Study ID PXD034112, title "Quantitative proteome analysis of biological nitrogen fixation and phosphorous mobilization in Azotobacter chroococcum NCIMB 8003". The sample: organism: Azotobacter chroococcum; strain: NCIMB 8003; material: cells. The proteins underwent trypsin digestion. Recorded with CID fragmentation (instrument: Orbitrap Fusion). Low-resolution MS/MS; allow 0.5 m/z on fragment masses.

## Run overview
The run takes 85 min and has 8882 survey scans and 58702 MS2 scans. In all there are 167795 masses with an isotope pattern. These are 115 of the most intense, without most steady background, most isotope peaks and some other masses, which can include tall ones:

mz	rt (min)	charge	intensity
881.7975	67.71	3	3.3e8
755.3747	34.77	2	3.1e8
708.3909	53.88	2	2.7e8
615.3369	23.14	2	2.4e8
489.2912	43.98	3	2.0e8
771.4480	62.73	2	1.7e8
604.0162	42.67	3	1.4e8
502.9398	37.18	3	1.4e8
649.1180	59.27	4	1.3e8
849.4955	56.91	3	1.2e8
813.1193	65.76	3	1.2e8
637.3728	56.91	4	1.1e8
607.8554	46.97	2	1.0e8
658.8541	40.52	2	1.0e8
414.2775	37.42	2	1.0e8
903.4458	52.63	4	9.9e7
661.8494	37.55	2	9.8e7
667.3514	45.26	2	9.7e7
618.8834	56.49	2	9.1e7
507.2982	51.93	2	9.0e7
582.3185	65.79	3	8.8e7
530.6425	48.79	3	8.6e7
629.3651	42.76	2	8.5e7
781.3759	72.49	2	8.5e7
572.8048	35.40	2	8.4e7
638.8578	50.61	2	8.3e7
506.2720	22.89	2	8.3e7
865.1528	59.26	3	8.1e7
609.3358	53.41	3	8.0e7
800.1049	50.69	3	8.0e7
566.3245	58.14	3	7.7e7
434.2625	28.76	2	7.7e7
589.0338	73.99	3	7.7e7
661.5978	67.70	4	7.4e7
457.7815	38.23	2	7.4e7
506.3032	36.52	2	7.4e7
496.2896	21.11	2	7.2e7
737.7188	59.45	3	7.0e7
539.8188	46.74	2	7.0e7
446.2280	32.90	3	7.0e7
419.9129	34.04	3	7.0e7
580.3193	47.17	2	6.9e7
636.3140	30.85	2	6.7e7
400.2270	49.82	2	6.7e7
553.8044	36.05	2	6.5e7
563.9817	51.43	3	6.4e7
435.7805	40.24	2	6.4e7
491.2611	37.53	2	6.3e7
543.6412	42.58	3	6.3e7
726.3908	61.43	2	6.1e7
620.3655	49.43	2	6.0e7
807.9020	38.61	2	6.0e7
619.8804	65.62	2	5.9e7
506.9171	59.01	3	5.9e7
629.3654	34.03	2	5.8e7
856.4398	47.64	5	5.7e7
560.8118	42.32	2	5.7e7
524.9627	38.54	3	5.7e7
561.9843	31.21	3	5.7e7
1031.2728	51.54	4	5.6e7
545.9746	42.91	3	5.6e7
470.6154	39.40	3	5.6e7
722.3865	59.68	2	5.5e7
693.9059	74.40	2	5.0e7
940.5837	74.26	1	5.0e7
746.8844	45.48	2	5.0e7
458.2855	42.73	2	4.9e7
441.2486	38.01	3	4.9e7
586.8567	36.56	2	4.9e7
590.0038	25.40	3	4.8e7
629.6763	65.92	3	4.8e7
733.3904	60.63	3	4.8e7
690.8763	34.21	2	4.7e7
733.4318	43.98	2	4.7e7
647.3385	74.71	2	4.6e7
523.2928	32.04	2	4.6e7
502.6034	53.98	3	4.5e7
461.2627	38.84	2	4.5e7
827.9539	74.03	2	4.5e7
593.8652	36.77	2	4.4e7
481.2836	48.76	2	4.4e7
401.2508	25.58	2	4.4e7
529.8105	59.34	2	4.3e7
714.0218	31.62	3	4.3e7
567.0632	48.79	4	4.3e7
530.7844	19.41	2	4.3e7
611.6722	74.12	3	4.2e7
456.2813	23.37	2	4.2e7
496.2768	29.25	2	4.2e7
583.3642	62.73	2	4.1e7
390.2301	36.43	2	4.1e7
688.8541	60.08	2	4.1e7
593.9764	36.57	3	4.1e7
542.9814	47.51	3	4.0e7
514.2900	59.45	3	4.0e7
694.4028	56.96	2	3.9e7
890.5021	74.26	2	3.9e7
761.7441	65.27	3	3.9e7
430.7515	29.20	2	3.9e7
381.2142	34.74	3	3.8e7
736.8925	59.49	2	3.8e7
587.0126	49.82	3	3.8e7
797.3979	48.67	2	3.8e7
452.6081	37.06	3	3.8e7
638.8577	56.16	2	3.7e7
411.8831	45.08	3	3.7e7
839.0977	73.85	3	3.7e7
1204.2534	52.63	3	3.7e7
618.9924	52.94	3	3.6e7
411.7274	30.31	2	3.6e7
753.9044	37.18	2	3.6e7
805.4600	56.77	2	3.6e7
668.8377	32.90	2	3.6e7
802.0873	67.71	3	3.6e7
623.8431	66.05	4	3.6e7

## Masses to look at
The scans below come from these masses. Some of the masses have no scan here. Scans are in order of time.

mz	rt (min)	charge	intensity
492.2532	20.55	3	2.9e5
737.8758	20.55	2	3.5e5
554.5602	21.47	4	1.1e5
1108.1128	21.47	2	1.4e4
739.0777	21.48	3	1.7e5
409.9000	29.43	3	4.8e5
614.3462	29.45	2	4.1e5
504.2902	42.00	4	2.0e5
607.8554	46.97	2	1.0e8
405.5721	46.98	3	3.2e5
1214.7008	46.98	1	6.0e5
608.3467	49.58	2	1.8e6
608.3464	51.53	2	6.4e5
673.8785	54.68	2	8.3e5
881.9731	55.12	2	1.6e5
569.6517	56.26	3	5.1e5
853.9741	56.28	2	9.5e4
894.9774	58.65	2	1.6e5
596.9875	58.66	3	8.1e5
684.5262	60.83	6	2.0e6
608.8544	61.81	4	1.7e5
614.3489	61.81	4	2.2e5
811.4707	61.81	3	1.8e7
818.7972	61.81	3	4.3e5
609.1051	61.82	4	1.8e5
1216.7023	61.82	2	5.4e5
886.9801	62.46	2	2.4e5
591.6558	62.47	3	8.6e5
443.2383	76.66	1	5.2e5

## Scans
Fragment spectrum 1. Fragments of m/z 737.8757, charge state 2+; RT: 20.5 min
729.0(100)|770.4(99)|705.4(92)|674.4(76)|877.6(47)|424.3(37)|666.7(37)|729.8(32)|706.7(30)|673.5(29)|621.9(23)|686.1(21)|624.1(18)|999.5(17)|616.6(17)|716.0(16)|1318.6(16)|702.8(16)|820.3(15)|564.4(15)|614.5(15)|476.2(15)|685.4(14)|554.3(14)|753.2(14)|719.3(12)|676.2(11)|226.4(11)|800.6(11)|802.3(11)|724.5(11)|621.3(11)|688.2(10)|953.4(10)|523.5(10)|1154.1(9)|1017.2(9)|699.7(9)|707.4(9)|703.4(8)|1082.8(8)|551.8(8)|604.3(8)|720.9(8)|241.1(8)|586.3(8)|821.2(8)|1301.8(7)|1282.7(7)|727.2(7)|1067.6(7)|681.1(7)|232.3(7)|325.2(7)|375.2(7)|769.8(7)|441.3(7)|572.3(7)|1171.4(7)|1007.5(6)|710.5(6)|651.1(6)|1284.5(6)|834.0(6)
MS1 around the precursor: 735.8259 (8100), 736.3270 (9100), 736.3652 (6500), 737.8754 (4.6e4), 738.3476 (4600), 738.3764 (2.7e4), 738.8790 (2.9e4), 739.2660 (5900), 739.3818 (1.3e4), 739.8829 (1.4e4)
Identified fragments:
m/z 375.2: y3 +AER
m/z 476.2: y4 +T
m/z 604.3: y5 +Q
m/z 705.4: y6 +T
m/z 820.3: y7 +D
m/z 877.6: y8 +G
m/z 673.5: y12²⁺
m/z 770.4: b7
m/z 999.5: b9 +TQ
m/z 651.1: b12²⁺ +TAE
m/z 802.3: y7-H2O
m/z 572.3: y10-H2O²⁺
m/z 424.3: b4-H2O
m/z 1282.7: b12-H2O
m/z 729.0: precursor-H2O²⁺
m/z 821.2: y7 13C
Best candidate: EALQRGDTQTAER (99%)

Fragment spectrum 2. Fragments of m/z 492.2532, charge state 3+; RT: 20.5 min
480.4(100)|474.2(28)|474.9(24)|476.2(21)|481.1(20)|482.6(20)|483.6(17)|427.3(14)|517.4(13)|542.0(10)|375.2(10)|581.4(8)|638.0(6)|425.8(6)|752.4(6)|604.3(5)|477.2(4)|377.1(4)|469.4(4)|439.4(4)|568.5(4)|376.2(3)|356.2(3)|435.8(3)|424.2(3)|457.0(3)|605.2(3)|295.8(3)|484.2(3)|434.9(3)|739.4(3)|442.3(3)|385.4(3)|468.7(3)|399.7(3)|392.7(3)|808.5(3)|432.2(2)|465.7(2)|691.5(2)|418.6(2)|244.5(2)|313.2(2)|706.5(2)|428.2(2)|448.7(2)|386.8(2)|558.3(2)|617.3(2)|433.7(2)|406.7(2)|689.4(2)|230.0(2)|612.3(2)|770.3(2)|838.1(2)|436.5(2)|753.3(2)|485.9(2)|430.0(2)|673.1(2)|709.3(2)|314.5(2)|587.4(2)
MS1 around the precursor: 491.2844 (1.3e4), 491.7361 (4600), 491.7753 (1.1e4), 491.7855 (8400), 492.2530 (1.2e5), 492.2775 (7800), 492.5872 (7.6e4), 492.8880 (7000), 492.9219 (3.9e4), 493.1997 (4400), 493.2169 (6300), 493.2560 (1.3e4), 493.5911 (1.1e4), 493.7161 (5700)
Same neutral mass as scan 1, in a different charge state and at about the same time. Shared peaks include that scan's y3, y4 and y5.
Identified fragments:
m/z 375.2: y3 +AER
m/z 476.2: y4 +T
m/z 604.3: y5 +Q
m/z 439.4: y8²⁺ +GDT
m/z 517.4: y9²⁺ +R
m/z 638.0: y11²⁺ +LQ
m/z 442.3: b4
m/z 424.2: b4-H2O
m/z 427.3: b8-H2O²⁺
m/z 542.0: b10-H2O²⁺
m/z 376.2: y3 13C
m/z 477.2: y4 13C
Best candidate: EALQRGDTQTAER (99%)

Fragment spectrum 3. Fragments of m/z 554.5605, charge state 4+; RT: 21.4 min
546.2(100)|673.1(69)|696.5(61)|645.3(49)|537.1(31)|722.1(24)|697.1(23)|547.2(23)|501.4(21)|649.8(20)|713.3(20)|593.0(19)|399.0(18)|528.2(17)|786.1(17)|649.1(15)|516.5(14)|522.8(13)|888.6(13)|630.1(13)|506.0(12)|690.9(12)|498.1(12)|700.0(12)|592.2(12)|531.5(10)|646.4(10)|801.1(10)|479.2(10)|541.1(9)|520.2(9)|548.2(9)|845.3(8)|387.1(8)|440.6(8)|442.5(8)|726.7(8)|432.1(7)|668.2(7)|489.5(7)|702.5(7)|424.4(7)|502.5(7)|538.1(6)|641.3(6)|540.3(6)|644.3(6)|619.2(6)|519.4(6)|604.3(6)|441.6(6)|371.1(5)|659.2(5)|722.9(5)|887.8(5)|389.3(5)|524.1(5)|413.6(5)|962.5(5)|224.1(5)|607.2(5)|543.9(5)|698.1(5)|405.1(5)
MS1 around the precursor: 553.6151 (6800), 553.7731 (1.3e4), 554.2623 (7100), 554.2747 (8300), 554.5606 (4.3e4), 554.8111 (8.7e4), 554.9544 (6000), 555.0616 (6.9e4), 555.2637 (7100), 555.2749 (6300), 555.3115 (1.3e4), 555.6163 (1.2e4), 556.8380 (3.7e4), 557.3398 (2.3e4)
Identified fragments:
m/z 546.2: y5
m/z 645.3: y6 +V
m/z 387.1: y7²⁺ +K
m/z 801.1: y15²⁺
m/z 887.8: y17²⁺ +SS
m/z 630.1: y18³⁺ +I
m/z 673.1: y20³⁺ +AG
m/z 696.5: y21³⁺ +A
m/z 722.1: b15²⁺
m/z 786.1: b16²⁺ +K
m/z 528.2: b6 or y5-H2O
m/z 547.2: y5 13C
m/z 646.4: y6 13C
Best candidate: KAAGISSGSSRPNTQKVGTVNR (99%)

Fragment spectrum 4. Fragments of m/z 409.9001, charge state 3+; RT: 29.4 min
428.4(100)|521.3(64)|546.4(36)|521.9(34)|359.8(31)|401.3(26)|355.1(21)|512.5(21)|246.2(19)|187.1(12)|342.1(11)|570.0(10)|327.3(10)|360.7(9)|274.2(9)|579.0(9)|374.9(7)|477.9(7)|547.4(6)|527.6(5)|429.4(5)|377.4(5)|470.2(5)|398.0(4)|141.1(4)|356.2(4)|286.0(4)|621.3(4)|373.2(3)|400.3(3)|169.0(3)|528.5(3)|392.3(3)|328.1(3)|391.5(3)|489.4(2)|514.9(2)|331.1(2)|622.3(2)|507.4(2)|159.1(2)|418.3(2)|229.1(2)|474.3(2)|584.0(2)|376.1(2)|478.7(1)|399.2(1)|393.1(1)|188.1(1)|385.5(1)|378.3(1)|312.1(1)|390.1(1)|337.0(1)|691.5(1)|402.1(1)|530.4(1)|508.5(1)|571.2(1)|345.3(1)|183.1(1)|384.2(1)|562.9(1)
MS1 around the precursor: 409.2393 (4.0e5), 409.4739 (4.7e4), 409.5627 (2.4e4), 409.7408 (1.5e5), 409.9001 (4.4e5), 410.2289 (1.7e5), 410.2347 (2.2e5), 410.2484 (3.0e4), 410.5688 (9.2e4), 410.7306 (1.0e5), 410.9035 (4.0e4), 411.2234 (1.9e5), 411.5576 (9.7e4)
Identified fragments:
m/z 428.4: y8²⁺
m/z 477.9: y9²⁺ +V
m/z 521.3: y10²⁺ +S
m/z 579.0: y11²⁺ +D
m/z 187.1: b2 +AD
m/z 274.2: b3 +S
m/z 373.2: b4 +V
m/z 470.2: b5 +P
m/z 570.0: y11-H2O²⁺
m/z 355.1: b4-H2O
m/z 159.1: a2
m/z 246.2: a3
m/z 512.5: y10-H2O²⁺ or y5-H2O
m/z 356.2: b4-H2O 13C
Best candidate: ADSVPVEVAGKR (98%)

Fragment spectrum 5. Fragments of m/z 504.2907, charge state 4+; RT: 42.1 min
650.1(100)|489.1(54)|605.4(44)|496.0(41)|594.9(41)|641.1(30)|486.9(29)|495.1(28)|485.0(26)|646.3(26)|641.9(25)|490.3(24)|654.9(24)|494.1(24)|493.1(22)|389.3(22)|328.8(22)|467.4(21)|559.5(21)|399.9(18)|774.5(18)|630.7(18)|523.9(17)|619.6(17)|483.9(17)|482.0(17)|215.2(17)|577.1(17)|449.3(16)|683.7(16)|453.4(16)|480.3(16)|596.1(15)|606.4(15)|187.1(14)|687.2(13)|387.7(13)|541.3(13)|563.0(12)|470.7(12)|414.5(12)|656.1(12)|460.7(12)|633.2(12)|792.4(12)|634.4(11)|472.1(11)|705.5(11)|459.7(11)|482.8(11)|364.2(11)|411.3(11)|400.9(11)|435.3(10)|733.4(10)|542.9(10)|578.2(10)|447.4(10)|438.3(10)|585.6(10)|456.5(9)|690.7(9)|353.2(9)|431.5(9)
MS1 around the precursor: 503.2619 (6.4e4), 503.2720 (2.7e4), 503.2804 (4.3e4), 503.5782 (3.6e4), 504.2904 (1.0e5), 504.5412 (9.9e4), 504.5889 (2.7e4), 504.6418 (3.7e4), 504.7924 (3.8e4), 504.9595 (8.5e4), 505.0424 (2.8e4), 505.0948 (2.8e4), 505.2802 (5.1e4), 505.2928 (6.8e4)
Identified fragments:
m/z 389.3: y3 +LTR
m/z 605.4: y5 +TD
m/z 733.4: y6 +K
m/z 523.9: y9²⁺ +IAE
m/z 559.5: y10²⁺ +A
m/z 594.9: y11²⁺ +A
m/z 630.7: y12²⁺ +A
m/z 687.2: y13²⁺ +L
m/z 485.0: b9²⁺
m/z 541.3: b10²⁺ +I
m/z 577.1: b11²⁺ +A
m/z 705.5: b13²⁺ +EK
m/z 606.4: y5 13C
Best candidate: MRKPELAAAIAEKTDLTR (99%)

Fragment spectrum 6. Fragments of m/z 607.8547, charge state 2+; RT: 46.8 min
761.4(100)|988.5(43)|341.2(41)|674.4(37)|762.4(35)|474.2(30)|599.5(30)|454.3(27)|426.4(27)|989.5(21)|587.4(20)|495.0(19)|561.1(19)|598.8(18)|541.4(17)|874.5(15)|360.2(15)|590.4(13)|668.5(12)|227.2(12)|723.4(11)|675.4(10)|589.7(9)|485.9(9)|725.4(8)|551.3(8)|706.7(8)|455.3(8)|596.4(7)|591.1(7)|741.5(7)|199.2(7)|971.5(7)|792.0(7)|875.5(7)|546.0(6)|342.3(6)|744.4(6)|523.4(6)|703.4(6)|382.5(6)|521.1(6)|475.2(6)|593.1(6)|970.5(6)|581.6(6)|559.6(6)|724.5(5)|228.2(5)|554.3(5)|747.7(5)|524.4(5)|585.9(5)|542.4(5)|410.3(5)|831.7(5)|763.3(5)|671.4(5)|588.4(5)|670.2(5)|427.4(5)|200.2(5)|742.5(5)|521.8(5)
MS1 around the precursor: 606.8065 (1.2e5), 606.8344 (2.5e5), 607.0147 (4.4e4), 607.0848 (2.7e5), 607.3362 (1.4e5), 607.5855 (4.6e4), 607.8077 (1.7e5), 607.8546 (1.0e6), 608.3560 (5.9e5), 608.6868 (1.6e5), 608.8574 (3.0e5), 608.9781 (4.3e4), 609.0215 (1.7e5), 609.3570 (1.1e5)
Identified fragments:
m/z 360.2: y3 +GQR
m/z 474.2: y4 +N
m/z 587.4: y5 +I
m/z 674.4: y6 +S
m/z 761.4: y7 +S
m/z 874.5: y8 +I
m/z 988.5: y9 +N
m/z 495.0: y9²⁺
m/z 551.3: y10²⁺ +I
m/z 227.2: b2 +II
m/z 341.2: b3 +N
m/z 454.3: b4 +I
m/z 541.4: b5 +S
m/z 741.5: b7 +SI
m/z 744.4: y7-NH3
m/z 970.5: y9-H2O
m/z 971.5: y9-NH3
m/z 485.9: y9-H2O²⁺
m/z 523.4: b5-H2O
m/z 723.4: b7-H2O
m/z 199.2: a2
m/z 426.4: a4
m/z 598.8: precursor-H2O²⁺
m/z 455.3: b4 13C
m/z 475.2: y4 13C
m/z 542.4: b5 13C
m/z 588.4: y5 13C
m/z 675.4: y6 13C
m/z 762.4: y7 13C
m/z 875.5: y8 13C
m/z 989.5: y9 13C
Best candidate: IINISSINGQR (99%)

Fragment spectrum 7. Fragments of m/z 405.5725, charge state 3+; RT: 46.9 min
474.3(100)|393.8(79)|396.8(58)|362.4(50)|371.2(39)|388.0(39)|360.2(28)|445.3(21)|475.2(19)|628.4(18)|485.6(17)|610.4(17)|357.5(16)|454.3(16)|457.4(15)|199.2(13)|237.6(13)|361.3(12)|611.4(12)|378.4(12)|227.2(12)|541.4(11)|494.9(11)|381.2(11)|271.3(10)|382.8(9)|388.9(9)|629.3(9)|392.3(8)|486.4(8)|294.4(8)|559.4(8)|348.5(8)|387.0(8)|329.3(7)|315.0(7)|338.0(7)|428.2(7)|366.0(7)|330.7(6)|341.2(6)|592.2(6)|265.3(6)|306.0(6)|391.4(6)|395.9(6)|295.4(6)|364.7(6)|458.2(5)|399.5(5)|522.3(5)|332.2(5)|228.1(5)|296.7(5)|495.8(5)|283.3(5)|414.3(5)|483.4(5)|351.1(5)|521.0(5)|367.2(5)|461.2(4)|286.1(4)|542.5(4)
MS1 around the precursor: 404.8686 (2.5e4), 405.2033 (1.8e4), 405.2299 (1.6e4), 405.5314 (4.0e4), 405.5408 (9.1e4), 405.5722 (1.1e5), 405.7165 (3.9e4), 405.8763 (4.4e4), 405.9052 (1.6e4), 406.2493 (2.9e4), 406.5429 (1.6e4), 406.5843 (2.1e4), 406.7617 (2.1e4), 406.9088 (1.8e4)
The same neutral mass as scan 6, in a different charge state and at about the same time. Shared peaks include that scan's b2, b3, b4, b5, y3, y4 and y9²⁺.
Identified fragments:
m/z 360.2: y3 +GQR
m/z 474.3: y4 +N
m/z 294.4: y5²⁺ +I
m/z 381.2: y7²⁺ +SS
m/z 494.9: y9²⁺ +NI
m/z 227.2: b2 +II
m/z 341.2: b3 +N
m/z 454.3: b4 +I
m/z 541.4: b5 +S
m/z 271.3: b5²⁺
m/z 628.4: b6 +S
m/z 371.2: b7²⁺ +I
m/z 610.4: b6-H2O
m/z 362.4: b7-H2O²⁺
m/z 199.2: a2
m/z 475.2: y4 13C
m/z 542.5: b5 13C
m/z 629.3: b6 13C
Best candidate: IINISSINGQR (99%)

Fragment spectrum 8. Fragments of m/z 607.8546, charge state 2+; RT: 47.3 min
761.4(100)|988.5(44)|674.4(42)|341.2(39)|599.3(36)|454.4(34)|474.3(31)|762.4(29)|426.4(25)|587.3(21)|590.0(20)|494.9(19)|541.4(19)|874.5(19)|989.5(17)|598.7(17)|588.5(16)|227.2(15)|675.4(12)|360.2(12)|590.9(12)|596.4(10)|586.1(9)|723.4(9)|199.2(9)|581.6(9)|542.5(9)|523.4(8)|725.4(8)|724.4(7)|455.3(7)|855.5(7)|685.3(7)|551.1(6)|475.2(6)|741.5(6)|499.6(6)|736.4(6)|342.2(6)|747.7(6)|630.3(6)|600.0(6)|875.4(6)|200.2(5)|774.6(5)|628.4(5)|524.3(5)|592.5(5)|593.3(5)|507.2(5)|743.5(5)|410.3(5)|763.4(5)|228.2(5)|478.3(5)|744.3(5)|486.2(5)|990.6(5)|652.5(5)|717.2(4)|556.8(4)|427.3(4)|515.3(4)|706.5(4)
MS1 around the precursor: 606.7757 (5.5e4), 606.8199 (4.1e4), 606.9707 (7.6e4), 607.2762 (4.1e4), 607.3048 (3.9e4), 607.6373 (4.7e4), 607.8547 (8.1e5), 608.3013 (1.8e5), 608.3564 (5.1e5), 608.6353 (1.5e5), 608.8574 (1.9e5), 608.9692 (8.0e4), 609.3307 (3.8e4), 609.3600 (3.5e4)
The same precursor as scan 6. Shared peaks include scan 6's y3, y4, y5, y6, y7, y8, y9 and y9²⁺.
Identified fragments:
m/z 360.2: y3 +GQR
m/z 474.3: y4 +N
m/z 587.3: y5 +I
m/z 674.4: y6 +S
m/z 761.4: y7 +S
m/z 874.5: y8 +I
m/z 988.5: y9 +N
m/z 494.9: y9²⁺
m/z 227.2: b2 +II
m/z 341.2: b3 +N
m/z 454.4: b4 +I
m/z 541.4: b5 +S
m/z 628.4: b6 +S
m/z 741.5: b7 +I
m/z 855.5: b8 +N
m/z 743.5: y7-H2O
m/z 523.4: b5-H2O
m/z 723.4: b7-H2O
m/z 199.2: a2
m/z 426.4: a4
m/z 599.3: precursor-H2O²⁺
m/z 455.3: b4 13C
m/z 475.2: y4 13C
m/z 542.5: b5 13C
m/z 675.4: y6 13C
m/z 762.4: y7 13C
m/z 875.4: y8 13C
m/z 989.5: y9 13C
Best candidate: IINISSINGQR (99%)

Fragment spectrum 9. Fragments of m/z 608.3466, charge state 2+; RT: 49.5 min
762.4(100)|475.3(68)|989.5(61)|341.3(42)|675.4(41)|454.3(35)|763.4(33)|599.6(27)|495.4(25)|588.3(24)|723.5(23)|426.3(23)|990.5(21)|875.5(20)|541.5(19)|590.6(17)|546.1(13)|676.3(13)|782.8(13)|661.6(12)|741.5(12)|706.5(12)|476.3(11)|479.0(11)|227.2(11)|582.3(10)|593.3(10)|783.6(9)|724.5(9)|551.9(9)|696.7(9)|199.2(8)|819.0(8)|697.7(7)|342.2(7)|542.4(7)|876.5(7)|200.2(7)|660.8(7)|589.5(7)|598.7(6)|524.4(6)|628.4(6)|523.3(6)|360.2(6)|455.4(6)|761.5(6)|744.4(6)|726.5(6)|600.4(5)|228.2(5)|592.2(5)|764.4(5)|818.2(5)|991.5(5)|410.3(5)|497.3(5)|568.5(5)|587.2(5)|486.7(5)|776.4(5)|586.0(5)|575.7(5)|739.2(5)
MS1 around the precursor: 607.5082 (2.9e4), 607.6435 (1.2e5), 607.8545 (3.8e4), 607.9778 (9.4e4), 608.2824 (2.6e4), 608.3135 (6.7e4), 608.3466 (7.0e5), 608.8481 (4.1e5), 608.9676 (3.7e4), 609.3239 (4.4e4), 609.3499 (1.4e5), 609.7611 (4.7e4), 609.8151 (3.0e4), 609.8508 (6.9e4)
Against scan 7, the neutral mass is about 0.98 Da heavier. The peaks in common include scan 7's b2, b3, b4, b5, b6 and y3.
Identified fragments:
m/z 360.2: y3 +GQR
m/z 475.3: y4 +N[Deamidated]
m/z 588.3: y5 +I
m/z 675.4: y6 +S
m/z 762.4: y7 +S
m/z 875.5: y8 +I
m/z 989.5: y9 +N
m/z 495.4: y9²⁺
m/z 551.9: y10²⁺ +I
m/z 227.2: b2 +II
m/z 341.3: b3 +N
m/z 454.3: b4 +I
m/z 541.5: b5 +S
m/z 628.4: b6 +S
m/z 741.5: b7 +I
m/z 744.4: y7-H2O
m/z 523.3: b5-H2O
m/z 524.4: b5-NH3
m/z 723.5: b7-H2O
m/z 199.2: a2
m/z 426.3: a4
m/z 599.6: precursor-H2O²⁺
m/z 455.4: b4 13C
m/z 476.3: y4 13C
m/z 542.4: b5 13C
m/z 589.5: y5 13C
m/z 676.3: y6 13C
m/z 724.5: b7-H2O 13C
m/z 763.4: y7 13C
m/z 876.5: y8 13C
m/z 990.5: y9 13C
Best candidate: IINISSIN[Deamidated]GQR (98%)

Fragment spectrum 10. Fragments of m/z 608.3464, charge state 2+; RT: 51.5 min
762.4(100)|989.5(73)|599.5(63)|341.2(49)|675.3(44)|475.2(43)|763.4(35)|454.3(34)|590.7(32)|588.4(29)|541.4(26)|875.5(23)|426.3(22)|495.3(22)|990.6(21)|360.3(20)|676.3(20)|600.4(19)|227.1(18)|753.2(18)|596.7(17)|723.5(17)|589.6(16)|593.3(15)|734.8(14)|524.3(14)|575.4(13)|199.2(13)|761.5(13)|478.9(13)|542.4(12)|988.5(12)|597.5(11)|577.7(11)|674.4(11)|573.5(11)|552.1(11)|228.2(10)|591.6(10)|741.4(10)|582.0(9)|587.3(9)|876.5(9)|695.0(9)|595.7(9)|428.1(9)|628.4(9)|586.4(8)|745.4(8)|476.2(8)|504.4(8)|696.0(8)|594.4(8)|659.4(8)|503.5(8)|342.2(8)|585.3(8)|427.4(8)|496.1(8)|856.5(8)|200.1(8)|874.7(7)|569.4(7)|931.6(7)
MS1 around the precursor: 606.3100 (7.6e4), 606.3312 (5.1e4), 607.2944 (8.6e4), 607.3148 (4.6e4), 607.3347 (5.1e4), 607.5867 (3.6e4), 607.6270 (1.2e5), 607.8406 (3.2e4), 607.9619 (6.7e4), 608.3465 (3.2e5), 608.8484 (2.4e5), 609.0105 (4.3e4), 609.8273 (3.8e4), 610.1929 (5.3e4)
Same precursor as scan 9, but 2 min later. The peaks in common include that scan's y3, y4, y5, y6, y7, y8, y9 and y9²⁺.
Identified fragments:
m/z 360.3: y3 +GQR
m/z 475.2: y4 +N[Deamidated]
m/z 588.4: y5 +I
m/z 675.3: y6 +S
m/z 762.4: y7 +S
m/z 875.5: y8 +I
m/z 989.5: y9 +N
m/z 495.3: y9²⁺
m/z 227.1: b2 +II
m/z 341.2: b3 +N
m/z 454.3: b4 +I
m/z 541.4: b5 +S
m/z 628.4: b6 +S
m/z 741.4: b7 +I
m/z 856.5: b8 +N[Deamidated]
m/z 745.4: y7-NH3
m/z 524.3: b5-NH3
m/z 723.5: b7-H2O
m/z 199.2: a2
m/z 426.3: a4
m/z 599.5: precursor-H2O²⁺
m/z 476.2: y4 13C
m/z 542.4: b5 13C
m/z 676.3: y6 13C
m/z 763.4: y7 13C
m/z 876.5: y8 13C
m/z 990.6: y9 13C
Best candidate: IINISSIN[Deamidated]GQR (99%)

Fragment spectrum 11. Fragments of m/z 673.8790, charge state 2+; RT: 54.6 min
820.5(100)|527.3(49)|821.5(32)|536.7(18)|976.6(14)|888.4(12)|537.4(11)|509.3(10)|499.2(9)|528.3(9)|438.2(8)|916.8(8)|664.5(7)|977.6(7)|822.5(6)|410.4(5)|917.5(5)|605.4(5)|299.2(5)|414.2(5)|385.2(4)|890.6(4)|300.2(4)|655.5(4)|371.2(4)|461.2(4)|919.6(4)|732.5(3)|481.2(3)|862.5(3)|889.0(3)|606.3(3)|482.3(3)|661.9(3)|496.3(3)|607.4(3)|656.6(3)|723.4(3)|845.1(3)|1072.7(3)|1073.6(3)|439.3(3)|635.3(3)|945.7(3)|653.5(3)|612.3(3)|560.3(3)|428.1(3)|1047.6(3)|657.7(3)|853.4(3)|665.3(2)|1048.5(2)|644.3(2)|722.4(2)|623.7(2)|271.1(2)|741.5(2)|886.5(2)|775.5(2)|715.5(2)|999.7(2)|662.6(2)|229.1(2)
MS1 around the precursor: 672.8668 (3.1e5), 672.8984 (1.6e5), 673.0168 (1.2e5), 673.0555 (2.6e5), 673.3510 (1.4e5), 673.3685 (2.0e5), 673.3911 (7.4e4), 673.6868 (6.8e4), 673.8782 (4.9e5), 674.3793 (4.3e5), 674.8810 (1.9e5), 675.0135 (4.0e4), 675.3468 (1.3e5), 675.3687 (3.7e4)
Identified fragments:
m/z 461.2: y4
m/z 560.3: y5 +V
m/z 723.4: y6 +Y
m/z 820.5: y7 +P
m/z 919.6: y8 +V
m/z 976.6: y9 +G
m/z 1047.6: y10 +A
m/z 229.1: b2 +LD
m/z 300.2: b3 +A
m/z 371.2: b4 +A
m/z 428.1: b5 +G
m/z 527.3: b6 +V
m/z 886.5: b9 +PYV
m/z 509.3: b6-H2O
m/z 499.2: a6
m/z 528.3: b6 13C
m/z 821.5: y7 13C
m/z 977.6: y9 13C
Best candidate: LDAAGVPYVINSK (99%)

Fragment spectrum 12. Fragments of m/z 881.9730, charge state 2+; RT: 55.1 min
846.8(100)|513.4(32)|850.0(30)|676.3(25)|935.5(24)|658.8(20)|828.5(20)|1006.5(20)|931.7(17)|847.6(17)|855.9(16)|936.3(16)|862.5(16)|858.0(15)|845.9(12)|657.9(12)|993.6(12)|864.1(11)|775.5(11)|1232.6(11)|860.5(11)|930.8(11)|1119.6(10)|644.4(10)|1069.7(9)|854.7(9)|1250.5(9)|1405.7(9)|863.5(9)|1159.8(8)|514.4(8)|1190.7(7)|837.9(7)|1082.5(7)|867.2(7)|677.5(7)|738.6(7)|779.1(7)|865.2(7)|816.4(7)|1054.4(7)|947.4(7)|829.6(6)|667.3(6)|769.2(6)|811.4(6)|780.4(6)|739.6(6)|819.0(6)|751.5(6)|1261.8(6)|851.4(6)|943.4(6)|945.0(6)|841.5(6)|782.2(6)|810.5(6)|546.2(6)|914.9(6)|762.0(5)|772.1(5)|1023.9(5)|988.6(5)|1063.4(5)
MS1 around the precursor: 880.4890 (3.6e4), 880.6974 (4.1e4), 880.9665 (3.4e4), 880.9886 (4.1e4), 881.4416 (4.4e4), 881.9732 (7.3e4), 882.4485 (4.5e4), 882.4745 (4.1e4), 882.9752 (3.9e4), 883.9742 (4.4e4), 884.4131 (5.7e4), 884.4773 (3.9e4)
Identified fragments:
m/z 513.4: y4
m/z 676.3: y5 +Y
m/z 935.5: y8 +GTT
m/z 1006.5: y9 +A
m/z 1119.6: y10 +L
m/z 1190.7: y11 +A
m/z 1261.8: y12 +A
m/z 1405.7: y14 +GS
m/z 644.4: b7
m/z 828.5: b9 +LA
m/z 1250.5: b13
m/z 860.5: y7-H2O
m/z 810.5: b9-H2O
m/z 1232.6: b13-H2O
m/z 514.4: y4 13C
m/z 677.5: y5 13C
m/z 829.6: b9 13C
m/z 936.3: y8 13C
Best candidate: M[Oxidation]PLGSAALAGTTYPIQR (99%)

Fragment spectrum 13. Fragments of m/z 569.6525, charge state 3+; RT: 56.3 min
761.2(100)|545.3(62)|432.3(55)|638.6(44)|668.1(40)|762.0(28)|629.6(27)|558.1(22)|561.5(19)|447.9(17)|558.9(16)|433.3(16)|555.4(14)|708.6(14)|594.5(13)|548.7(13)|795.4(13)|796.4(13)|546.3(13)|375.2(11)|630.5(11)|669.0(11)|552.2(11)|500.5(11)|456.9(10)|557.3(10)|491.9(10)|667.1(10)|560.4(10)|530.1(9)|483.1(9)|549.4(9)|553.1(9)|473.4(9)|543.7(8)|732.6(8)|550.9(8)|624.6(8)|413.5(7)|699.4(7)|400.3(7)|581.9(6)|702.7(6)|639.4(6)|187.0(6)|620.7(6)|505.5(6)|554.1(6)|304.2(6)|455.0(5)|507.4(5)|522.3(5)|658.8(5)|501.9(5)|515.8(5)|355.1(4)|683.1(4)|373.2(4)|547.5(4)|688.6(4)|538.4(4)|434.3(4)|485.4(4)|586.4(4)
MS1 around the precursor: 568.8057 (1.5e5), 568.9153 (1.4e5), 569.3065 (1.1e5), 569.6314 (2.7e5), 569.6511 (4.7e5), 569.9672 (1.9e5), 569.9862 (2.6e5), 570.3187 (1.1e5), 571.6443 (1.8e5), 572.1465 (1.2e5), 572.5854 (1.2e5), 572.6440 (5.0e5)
Identified fragments:
m/z 304.2: y2 +ER
m/z 375.2: y3 +A
m/z 432.3: y4 +G
m/z 545.3: y5 +L
m/z 795.4: y7 +SY
m/z 455.0: y8²⁺ +L
m/z 505.5: y9²⁺ +T
m/z 400.3: b8²⁺
m/z 456.9: b9²⁺ +L
m/z 500.5: b10²⁺ +S
m/z 581.9: b11²⁺ +Y
m/z 638.6: b12²⁺ +L
m/z 667.1: b13²⁺ +G
m/z 447.9: b9-H2O²⁺
m/z 433.3: y4 13C
m/z 546.3: y5 13C
Best candidate: GRNGSLLTLSYLGAER (99%)

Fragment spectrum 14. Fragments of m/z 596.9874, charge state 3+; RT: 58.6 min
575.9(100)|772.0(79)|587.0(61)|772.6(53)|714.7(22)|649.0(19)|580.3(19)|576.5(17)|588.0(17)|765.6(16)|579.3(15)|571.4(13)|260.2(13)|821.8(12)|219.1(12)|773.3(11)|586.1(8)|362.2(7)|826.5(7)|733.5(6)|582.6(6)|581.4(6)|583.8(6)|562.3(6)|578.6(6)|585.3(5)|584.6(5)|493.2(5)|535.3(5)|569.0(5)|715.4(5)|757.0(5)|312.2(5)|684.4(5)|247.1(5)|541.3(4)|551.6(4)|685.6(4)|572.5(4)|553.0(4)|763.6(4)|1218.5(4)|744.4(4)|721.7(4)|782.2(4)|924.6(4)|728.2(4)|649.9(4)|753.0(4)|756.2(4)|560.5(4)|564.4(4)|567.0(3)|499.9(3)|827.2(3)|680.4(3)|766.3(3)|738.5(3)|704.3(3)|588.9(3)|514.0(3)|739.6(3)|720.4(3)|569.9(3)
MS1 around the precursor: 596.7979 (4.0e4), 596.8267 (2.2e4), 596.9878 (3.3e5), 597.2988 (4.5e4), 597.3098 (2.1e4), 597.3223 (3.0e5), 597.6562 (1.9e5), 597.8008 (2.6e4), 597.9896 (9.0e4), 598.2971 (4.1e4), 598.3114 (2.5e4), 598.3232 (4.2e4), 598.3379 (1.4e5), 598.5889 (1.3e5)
Identified fragments:
m/z 260.2: y2 +LK
m/z 571.4: y5 +PVD
m/z 684.4: y6 +L
m/z 499.9: y9²⁺ +GEK
m/z 535.3: y10²⁺ +A
m/z 649.0: y12²⁺ +LN
m/z 714.7: y13²⁺ +M
m/z 772.0: y14²⁺ +D
m/z 247.1: b2 +M[Oxidation]V
m/z 362.2: b3 +D
m/z 493.2: b4 +M
m/z 720.4: b6 +LN
m/z 1218.5: b11
m/z 765.6: b14²⁺ +PVD
m/z 773.3: b7-H2O
m/z 219.1: a2
m/z 821.8: y15²⁺ or b15²⁺
m/z 572.5: y5 13C
Best candidate: M[Oxidation]VDMLNAGEKLPVDLK (99%)

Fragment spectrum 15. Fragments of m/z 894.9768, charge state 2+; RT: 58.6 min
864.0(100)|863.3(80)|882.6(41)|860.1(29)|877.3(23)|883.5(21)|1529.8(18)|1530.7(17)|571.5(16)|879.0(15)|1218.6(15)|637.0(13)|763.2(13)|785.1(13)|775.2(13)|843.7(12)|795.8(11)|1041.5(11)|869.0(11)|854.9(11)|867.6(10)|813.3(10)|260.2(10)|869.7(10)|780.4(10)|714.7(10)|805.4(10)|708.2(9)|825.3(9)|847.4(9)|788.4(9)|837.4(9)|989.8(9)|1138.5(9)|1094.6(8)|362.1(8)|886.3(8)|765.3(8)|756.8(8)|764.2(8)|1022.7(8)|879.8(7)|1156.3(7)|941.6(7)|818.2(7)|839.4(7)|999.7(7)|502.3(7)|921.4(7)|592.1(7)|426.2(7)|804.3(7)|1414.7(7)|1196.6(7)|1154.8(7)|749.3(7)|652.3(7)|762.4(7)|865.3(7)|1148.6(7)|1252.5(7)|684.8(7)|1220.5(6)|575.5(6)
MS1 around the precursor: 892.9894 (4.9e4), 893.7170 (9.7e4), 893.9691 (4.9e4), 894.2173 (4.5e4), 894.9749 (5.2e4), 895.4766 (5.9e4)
The same neutral mass as scan 14, in a different charge state and at about the same time. Shared peaks include that scan's b3, b11, y2, y5 and y13²⁺.
Identified fragments:
m/z 260.2: y2 +LK
m/z 571.5: y5 +PVD
m/z 941.6: y8 +EKL
m/z 714.7: y13²⁺
m/z 362.1: b3 +M[Oxidation]VD
m/z 1218.6: b11
m/z 1414.7: b13 +PV
m/z 1529.8: b14 +D
m/z 763.2: y14-H2O²⁺ or a7
m/z 886.3: precursor-H2O²⁺
m/z 1530.7: b14 13C
Best candidate: M[Oxidation]VDMLNAGEKLPVDLK (80%); alternatively MVDM[Oxidation]LNAGEKLPVDLK (5%)

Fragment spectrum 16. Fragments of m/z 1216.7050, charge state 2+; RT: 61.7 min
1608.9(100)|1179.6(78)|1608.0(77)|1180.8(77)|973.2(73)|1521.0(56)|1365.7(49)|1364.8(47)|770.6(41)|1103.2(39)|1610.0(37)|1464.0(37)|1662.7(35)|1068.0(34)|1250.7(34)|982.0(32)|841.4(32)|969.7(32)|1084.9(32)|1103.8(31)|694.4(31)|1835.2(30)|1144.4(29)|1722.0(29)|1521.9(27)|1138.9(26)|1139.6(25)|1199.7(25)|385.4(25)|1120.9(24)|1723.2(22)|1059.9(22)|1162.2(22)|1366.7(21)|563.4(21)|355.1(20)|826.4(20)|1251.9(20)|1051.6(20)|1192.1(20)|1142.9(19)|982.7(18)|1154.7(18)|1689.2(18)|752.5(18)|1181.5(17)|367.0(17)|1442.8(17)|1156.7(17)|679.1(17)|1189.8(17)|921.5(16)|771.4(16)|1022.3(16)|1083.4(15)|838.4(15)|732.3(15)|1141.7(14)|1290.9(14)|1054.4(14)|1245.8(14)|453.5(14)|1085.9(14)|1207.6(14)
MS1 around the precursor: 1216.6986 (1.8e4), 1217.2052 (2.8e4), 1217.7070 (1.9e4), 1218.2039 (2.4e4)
Identified fragments:
m/z 385.4: y3 +PLR
m/z 770.6: y7
m/z 841.4: y8 +A
m/z 1179.6: y11 +PIK
m/z 1250.7: y12 +A
m/z 1364.8: y13 +N
m/z 1464.0: y14 +V
m/z 1521.0: y15 +G
m/z 1608.0: y16 +S
m/z 982.0: y19²⁺ +QLI
m/z 1068.0: y21²⁺ +GD
m/z 1103.2: y22²⁺ +A
m/z 1138.9: y23²⁺ +A
m/z 1662.7: b18
m/z 694.4: b8-H2O
m/z 1051.6: b12-NH3
m/z 969.7: y9 or b11
m/z 1207.6: precursor-H2O²⁺
m/z 771.4: y7 13C
m/z 1251.9: y12 13C
m/z 1365.7: y13 13C
m/z 1521.9: y15 13C
Best candidate: GVAAGDQLISGVNAPIKAGNTLPLR (99%)

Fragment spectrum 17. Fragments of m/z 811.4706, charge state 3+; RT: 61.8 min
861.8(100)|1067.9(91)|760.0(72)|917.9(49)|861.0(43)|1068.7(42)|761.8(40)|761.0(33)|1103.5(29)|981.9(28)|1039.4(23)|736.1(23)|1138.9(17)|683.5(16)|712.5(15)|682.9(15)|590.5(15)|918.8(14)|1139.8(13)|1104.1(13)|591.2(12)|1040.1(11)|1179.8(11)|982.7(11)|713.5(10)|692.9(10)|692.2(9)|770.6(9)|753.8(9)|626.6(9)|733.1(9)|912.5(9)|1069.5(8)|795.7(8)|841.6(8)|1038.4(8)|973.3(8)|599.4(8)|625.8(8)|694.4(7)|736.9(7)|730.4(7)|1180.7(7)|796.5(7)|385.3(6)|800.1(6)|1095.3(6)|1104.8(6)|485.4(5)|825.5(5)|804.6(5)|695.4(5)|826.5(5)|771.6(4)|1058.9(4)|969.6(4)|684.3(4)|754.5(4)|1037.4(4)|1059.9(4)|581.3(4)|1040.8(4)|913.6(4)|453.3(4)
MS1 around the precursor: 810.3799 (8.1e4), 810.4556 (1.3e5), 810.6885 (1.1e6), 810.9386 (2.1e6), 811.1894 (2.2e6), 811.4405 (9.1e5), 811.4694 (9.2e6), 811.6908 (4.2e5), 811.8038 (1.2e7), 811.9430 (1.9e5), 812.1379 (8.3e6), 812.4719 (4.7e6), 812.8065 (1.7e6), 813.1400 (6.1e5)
The same neutral mass as scan 16, in a different charge state and at about the same time. Shared peaks include that scan's y3, y7, y8, y11, y19²⁺, y21²⁺, y22²⁺ and y23²⁺.
Identified fragments:
m/z 385.3: y3 +PLR
m/z 770.6: y7
m/z 841.6: y8 +A
m/z 1179.8: y11 +PIK
m/z 590.5: y11²⁺
m/z 682.9: y13²⁺ +NA
m/z 804.6: y16²⁺ +SGV
m/z 981.9: y19²⁺ +QLI
m/z 1039.4: y20²⁺ +D
m/z 1067.9: y21²⁺ +G
m/z 1103.5: y22²⁺ +A
m/z 736.1: y22³⁺
m/z 1138.9: y23²⁺ +A
m/z 712.5: b8
m/z 825.5: b9 +I
m/z 912.5: b10 +S
m/z 795.7: y16-H2O²⁺
m/z 453.3: b6-H2O
m/z 694.4: b8-H2O
m/z 917.9: y18²⁺ or b20²⁺
m/z 771.6: y7 13C
m/z 913.6: b10 13C
m/z 1180.7: y11 13C
Best candidate: GVAAGDQLISGVNAPIKAGNTLPLR (99%)

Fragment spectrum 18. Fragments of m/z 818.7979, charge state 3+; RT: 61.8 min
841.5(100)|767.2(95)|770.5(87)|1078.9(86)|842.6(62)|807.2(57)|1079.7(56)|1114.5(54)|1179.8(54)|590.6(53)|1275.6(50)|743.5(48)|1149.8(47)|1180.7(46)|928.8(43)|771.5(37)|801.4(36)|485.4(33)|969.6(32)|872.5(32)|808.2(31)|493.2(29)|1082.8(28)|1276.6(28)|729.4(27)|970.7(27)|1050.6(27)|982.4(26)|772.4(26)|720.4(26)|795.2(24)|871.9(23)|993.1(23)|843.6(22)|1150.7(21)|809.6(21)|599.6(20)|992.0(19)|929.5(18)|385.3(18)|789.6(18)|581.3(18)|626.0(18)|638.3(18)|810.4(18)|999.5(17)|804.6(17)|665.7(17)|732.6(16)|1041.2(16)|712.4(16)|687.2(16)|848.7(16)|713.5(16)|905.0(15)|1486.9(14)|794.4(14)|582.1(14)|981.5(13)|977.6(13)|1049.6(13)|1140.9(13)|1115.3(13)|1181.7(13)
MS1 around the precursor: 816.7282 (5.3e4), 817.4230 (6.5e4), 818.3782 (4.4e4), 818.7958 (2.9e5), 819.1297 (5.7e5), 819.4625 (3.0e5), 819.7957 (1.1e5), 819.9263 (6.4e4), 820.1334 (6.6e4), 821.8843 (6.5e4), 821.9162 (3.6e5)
Relative to scan 16, the neutral mass is about 21.98 Da heavier. The peaks in common include scan 16's y3, y7, y8, y11 and y19²⁺. Moved by the same mass, divided by the ion's charge: scan 16's y21²⁺ to 1078.9, y22²⁺ to 1114.5, y23²⁺ to 1149.8.
Identified fragments:
m/z 385.3: y3 +PLR
m/z 770.5: y7
m/z 841.5: y8 +A
m/z 969.6: y9 +K
m/z 485.4: y9²⁺
m/z 1082.8: y10 +I
m/z 1179.8: y11 +P
m/z 590.6: y11²⁺
m/z 626.0: y12²⁺ +A
m/z 732.6: y14²⁺ +VN
m/z 804.6: y16²⁺ +SG
m/z 981.5: y19²⁺ +QLI
m/z 1078.9: y21²⁺ +GD[Cation:Na]
m/z 1114.5: y22²⁺ +A
m/z 1149.8: y23²⁺ +A
m/z 767.2: y23³⁺
m/z 493.2: b6
m/z 1275.6: b14
m/z 638.3: b14²⁺
m/z 687.2: b15²⁺ +P
m/z 743.5: b16²⁺ +I
m/z 807.2: b17²⁺ +K
m/z 871.9: b19²⁺ +AG
m/z 928.8: b20²⁺ +N
m/z 1041.2: y20-H2O²⁺
m/z 1140.9: b24²⁺ or y23-H2O²⁺
m/z 771.5: y7 13C
m/z 842.6: y8 13C
m/z 1180.7: y11 13C
m/z 1276.6: b14 13C
Best candidate: GVAAGDQLISGVNAPIKAGNTLPLR + a sodium ion in place of a proton (+21.982 Da) (site open) (90%)

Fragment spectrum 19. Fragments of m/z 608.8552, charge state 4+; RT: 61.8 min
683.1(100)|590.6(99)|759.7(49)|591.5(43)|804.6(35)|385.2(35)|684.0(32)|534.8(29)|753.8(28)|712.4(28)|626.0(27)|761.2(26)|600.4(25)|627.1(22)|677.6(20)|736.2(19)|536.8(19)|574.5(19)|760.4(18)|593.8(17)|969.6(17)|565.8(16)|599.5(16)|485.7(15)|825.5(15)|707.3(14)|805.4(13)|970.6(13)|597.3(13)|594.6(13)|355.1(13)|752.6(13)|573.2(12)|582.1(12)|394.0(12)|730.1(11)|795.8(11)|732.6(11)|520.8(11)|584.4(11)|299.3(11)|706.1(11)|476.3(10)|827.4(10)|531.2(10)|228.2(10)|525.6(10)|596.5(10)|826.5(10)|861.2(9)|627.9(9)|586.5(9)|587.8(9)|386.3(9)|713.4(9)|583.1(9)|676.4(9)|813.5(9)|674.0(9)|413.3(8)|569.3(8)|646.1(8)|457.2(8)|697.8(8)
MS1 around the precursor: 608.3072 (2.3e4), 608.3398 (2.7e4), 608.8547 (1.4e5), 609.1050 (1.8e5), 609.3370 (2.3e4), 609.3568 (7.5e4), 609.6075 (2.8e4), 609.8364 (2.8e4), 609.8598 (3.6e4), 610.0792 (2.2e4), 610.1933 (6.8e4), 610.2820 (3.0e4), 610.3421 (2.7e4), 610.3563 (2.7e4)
Same neutral mass as scan 17, in a different charge state and at about the same time. Shared peaks include scan 17's b8, b9, y3, y11²⁺, y13²⁺ and y16²⁺.
Identified fragments:
m/z 385.2: y3 +PLR
m/z 599.5: y5 +TL
m/z 590.6: y11²⁺
m/z 626.0: y12²⁺ +A
m/z 683.1: y13²⁺ +N
m/z 761.2: y15²⁺ +GV
m/z 804.6: y16²⁺ +S
m/z 861.2: y17²⁺ +I
m/z 759.7: y23³⁺
m/z 228.2: b3 +GVA
m/z 299.3: b4 +A
m/z 712.4: b8
m/z 825.5: b9 +I
m/z 534.8: b12²⁺ +SGV
m/z 732.6: y14²⁺ or b16²⁺
m/z 969.6: y9 or b11
m/z 386.3: y3 13C
m/z 826.5: b9 13C
Best candidate: GVAAGDQLISGVNAPIKAGNTLPLR (99%)

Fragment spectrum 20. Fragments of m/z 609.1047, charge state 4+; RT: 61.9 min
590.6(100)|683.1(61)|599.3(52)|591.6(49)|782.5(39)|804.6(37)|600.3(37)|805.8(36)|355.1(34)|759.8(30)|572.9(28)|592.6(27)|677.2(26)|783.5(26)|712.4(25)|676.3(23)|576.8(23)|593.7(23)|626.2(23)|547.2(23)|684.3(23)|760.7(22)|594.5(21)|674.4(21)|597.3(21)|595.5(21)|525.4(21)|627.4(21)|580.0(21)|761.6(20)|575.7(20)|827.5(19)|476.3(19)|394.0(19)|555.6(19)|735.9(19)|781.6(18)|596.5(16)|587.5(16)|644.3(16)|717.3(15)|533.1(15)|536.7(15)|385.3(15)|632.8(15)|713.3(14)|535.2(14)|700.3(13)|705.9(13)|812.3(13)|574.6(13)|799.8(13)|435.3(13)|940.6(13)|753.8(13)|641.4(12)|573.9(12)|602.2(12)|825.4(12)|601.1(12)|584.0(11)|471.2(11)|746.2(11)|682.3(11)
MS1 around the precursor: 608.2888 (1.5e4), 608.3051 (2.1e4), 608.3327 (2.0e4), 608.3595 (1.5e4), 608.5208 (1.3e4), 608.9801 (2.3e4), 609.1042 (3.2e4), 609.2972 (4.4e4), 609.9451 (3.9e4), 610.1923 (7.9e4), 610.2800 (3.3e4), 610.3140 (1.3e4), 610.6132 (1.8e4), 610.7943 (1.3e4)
Identified fragments:
m/z 385.3: y3 +PLR
m/z 590.6: y11²⁺
m/z 626.2: y12²⁺ +A
m/z 683.1: y13²⁺ +N
m/z 804.6: y16²⁺ +SGV
m/z 759.8: y23³⁺
m/z 471.2: b6
m/z 712.4: b8 +QL
m/z 825.4: b9 +I
m/z 599.3: y5 or b7
m/z 713.3: b8 13C
Best candidate: GVAAGDQLISGVNAPIKAGNTLPLR via the M+1 peak (98%)

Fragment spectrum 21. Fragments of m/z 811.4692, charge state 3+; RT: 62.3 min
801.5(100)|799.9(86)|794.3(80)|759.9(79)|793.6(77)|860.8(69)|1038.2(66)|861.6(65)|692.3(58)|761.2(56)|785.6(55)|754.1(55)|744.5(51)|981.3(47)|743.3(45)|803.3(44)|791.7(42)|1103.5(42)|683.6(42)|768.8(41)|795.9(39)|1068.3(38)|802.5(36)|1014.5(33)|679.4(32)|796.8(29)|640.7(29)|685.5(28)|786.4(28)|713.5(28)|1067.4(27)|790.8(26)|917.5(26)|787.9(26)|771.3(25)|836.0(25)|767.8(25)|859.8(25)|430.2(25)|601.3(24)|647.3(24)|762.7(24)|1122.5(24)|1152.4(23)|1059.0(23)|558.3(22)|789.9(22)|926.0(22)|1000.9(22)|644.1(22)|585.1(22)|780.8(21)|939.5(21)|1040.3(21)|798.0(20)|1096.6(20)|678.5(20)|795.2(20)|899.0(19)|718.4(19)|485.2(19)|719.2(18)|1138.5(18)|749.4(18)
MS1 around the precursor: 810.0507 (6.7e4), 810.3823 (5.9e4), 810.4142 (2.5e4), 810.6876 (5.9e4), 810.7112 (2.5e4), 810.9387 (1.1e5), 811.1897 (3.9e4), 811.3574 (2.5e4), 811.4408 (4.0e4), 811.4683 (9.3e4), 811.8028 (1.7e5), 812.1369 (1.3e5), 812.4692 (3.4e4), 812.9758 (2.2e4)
Identified fragments:
m/z 713.5: y6
m/z 1103.5: y22²⁺
m/z 1138.5: y23²⁺ +A
m/z 860.8: b19²⁺ or y17²⁺
m/z 917.5: b20²⁺ or y18²⁺
Best candidate: GVAAGDQLISGVNAPIKAGNTLPLR (90%)

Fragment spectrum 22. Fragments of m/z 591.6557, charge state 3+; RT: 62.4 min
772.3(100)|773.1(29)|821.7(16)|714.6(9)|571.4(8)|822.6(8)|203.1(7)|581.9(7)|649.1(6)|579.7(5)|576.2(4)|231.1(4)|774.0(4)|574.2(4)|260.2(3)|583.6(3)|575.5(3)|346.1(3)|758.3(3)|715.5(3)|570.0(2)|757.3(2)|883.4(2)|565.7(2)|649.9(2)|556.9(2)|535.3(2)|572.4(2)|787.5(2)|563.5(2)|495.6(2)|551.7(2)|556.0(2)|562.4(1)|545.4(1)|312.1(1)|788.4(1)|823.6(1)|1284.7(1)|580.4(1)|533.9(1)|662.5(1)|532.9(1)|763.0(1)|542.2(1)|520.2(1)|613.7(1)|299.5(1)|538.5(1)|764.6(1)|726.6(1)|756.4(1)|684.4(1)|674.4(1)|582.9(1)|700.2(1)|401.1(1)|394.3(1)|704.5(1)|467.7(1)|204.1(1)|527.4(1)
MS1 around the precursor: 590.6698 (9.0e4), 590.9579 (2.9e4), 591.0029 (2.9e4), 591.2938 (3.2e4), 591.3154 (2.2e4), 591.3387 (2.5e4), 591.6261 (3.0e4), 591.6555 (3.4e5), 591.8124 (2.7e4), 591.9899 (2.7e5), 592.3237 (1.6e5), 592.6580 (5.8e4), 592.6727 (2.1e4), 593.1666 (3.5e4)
Compared with scan 14, this peptide measures about 16.00 Da lighter. Shared peaks include that scan's y2, y5, y12²⁺, y13²⁺ and y14²⁺. Moved by the same mass: scan 14's b2 to 231.1, b3 to 346.1.
Identified fragments:
m/z 260.2: y2 +LK
m/z 571.4: y5 +PVD
m/z 649.1: y12²⁺
m/z 714.6: y13²⁺ +M
m/z 772.3: y14²⁺ +D
m/z 821.7: y15²⁺ +V
m/z 231.1: b2 +MV
m/z 346.1: b3 +D
m/z 758.3: b7-NH3
m/z 203.1: a2
m/z 572.4: y5 13C
Best candidate: MVDMLNAGEKLPVDLK (99%)

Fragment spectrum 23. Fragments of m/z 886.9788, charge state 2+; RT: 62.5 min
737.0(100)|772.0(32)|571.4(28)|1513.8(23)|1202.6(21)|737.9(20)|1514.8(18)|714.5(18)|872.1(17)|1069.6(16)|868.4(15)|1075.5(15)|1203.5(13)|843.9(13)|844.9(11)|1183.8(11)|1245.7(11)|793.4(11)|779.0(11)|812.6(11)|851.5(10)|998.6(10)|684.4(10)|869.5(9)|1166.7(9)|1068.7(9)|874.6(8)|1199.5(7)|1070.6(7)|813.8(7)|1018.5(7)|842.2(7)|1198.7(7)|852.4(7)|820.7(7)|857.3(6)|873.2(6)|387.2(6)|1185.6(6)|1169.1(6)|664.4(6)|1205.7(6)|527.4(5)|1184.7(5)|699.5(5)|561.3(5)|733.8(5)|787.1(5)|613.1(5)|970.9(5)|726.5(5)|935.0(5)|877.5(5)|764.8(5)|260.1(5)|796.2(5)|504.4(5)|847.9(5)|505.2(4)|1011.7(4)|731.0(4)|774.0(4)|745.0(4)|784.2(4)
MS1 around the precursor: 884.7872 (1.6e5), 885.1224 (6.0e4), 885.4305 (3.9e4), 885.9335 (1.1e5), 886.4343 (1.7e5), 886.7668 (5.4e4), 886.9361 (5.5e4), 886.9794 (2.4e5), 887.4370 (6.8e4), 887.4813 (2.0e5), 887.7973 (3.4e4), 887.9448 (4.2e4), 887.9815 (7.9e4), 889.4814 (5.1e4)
Same neutral mass as scan 22, in a different charge state and at about the same time. Recurring here: that scan's y5, y13²⁺ and y14²⁺.
Identified fragments:
m/z 571.4: y5
m/z 684.4: y6 +L
m/z 812.6: y7 +K
m/z 998.6: y9 +GE
m/z 1069.6: y10 +A
m/z 1183.8: y11 +N
m/z 714.5: y13²⁺ +ML
m/z 772.0: y14²⁺ +D
m/z 1202.6: b11
m/z 1513.8: b14 +PVD
m/z 1166.7: y11-NH3
m/z 1185.6: b11-NH3
m/z 1070.6: y10 13C
m/z 1203.5: b11 13C
m/z 1514.8: b14 13C
Best candidate: MVDMLNAGEKLPVDLK (98%)

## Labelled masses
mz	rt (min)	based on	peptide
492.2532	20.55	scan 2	EALQRGDTQTAER
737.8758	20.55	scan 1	EALQRGDTQTAER
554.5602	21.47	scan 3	KAAGISSGSSRPNTQKVGTVNR
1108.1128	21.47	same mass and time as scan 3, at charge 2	KAAGISSGSSRPNTQKVGTVNR
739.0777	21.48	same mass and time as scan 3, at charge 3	KAAGISSGSSRPNTQKVGTVNR
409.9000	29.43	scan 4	ADSVPVEVAGKR
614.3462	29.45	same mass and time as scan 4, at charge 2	ADSVPVEVAGKR
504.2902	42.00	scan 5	MRKPELAAAIAEKTDLTR
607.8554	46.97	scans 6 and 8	IINISSINGQR
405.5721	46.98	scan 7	IINISSINGQR
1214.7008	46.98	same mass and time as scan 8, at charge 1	IINISSINGQR
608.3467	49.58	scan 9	IINISSIN[Deamidated]GQR
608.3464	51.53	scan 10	IINISSIN[Deamidated]GQR
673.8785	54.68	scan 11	LDAAGVPYVINSK
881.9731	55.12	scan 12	M[Oxidation]PLGSAALAGTTYPIQR
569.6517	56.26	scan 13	GRNGSLLTLSYLGAER
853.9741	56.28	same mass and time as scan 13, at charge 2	GRNGSLLTLSYLGAER
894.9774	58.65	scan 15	M[Oxidation]VDMLNAGEKLPVDLK (site uncertain)
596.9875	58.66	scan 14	M[Oxidation]VDMLNAGEKLPVDLK
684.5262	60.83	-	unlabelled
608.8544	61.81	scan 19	GVAAGDQLISGVNAPIKAGNTLPLR
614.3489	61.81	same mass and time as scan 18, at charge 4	GVAAGDQLISGVNAPIKAGNTLPLR with a sodium ion in place of a proton (+21.982 Da); the site is not settled
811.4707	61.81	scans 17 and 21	GVAAGDQLISGVNAPIKAGNTLPLR
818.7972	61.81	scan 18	GVAAGDQLISGVNAPIKAGNTLPLR with a sodium ion in place of a proton (+21.982 Da); the site is not settled
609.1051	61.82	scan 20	GVAAGDQLISGVNAPIKAGNTLPLR via the M+1 peak
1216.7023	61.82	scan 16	GVAAGDQLISGVNAPIKAGNTLPLR
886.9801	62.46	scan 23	MVDMLNAGEKLPVDLK
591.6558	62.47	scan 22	MVDMLNAGEKLPVDLK
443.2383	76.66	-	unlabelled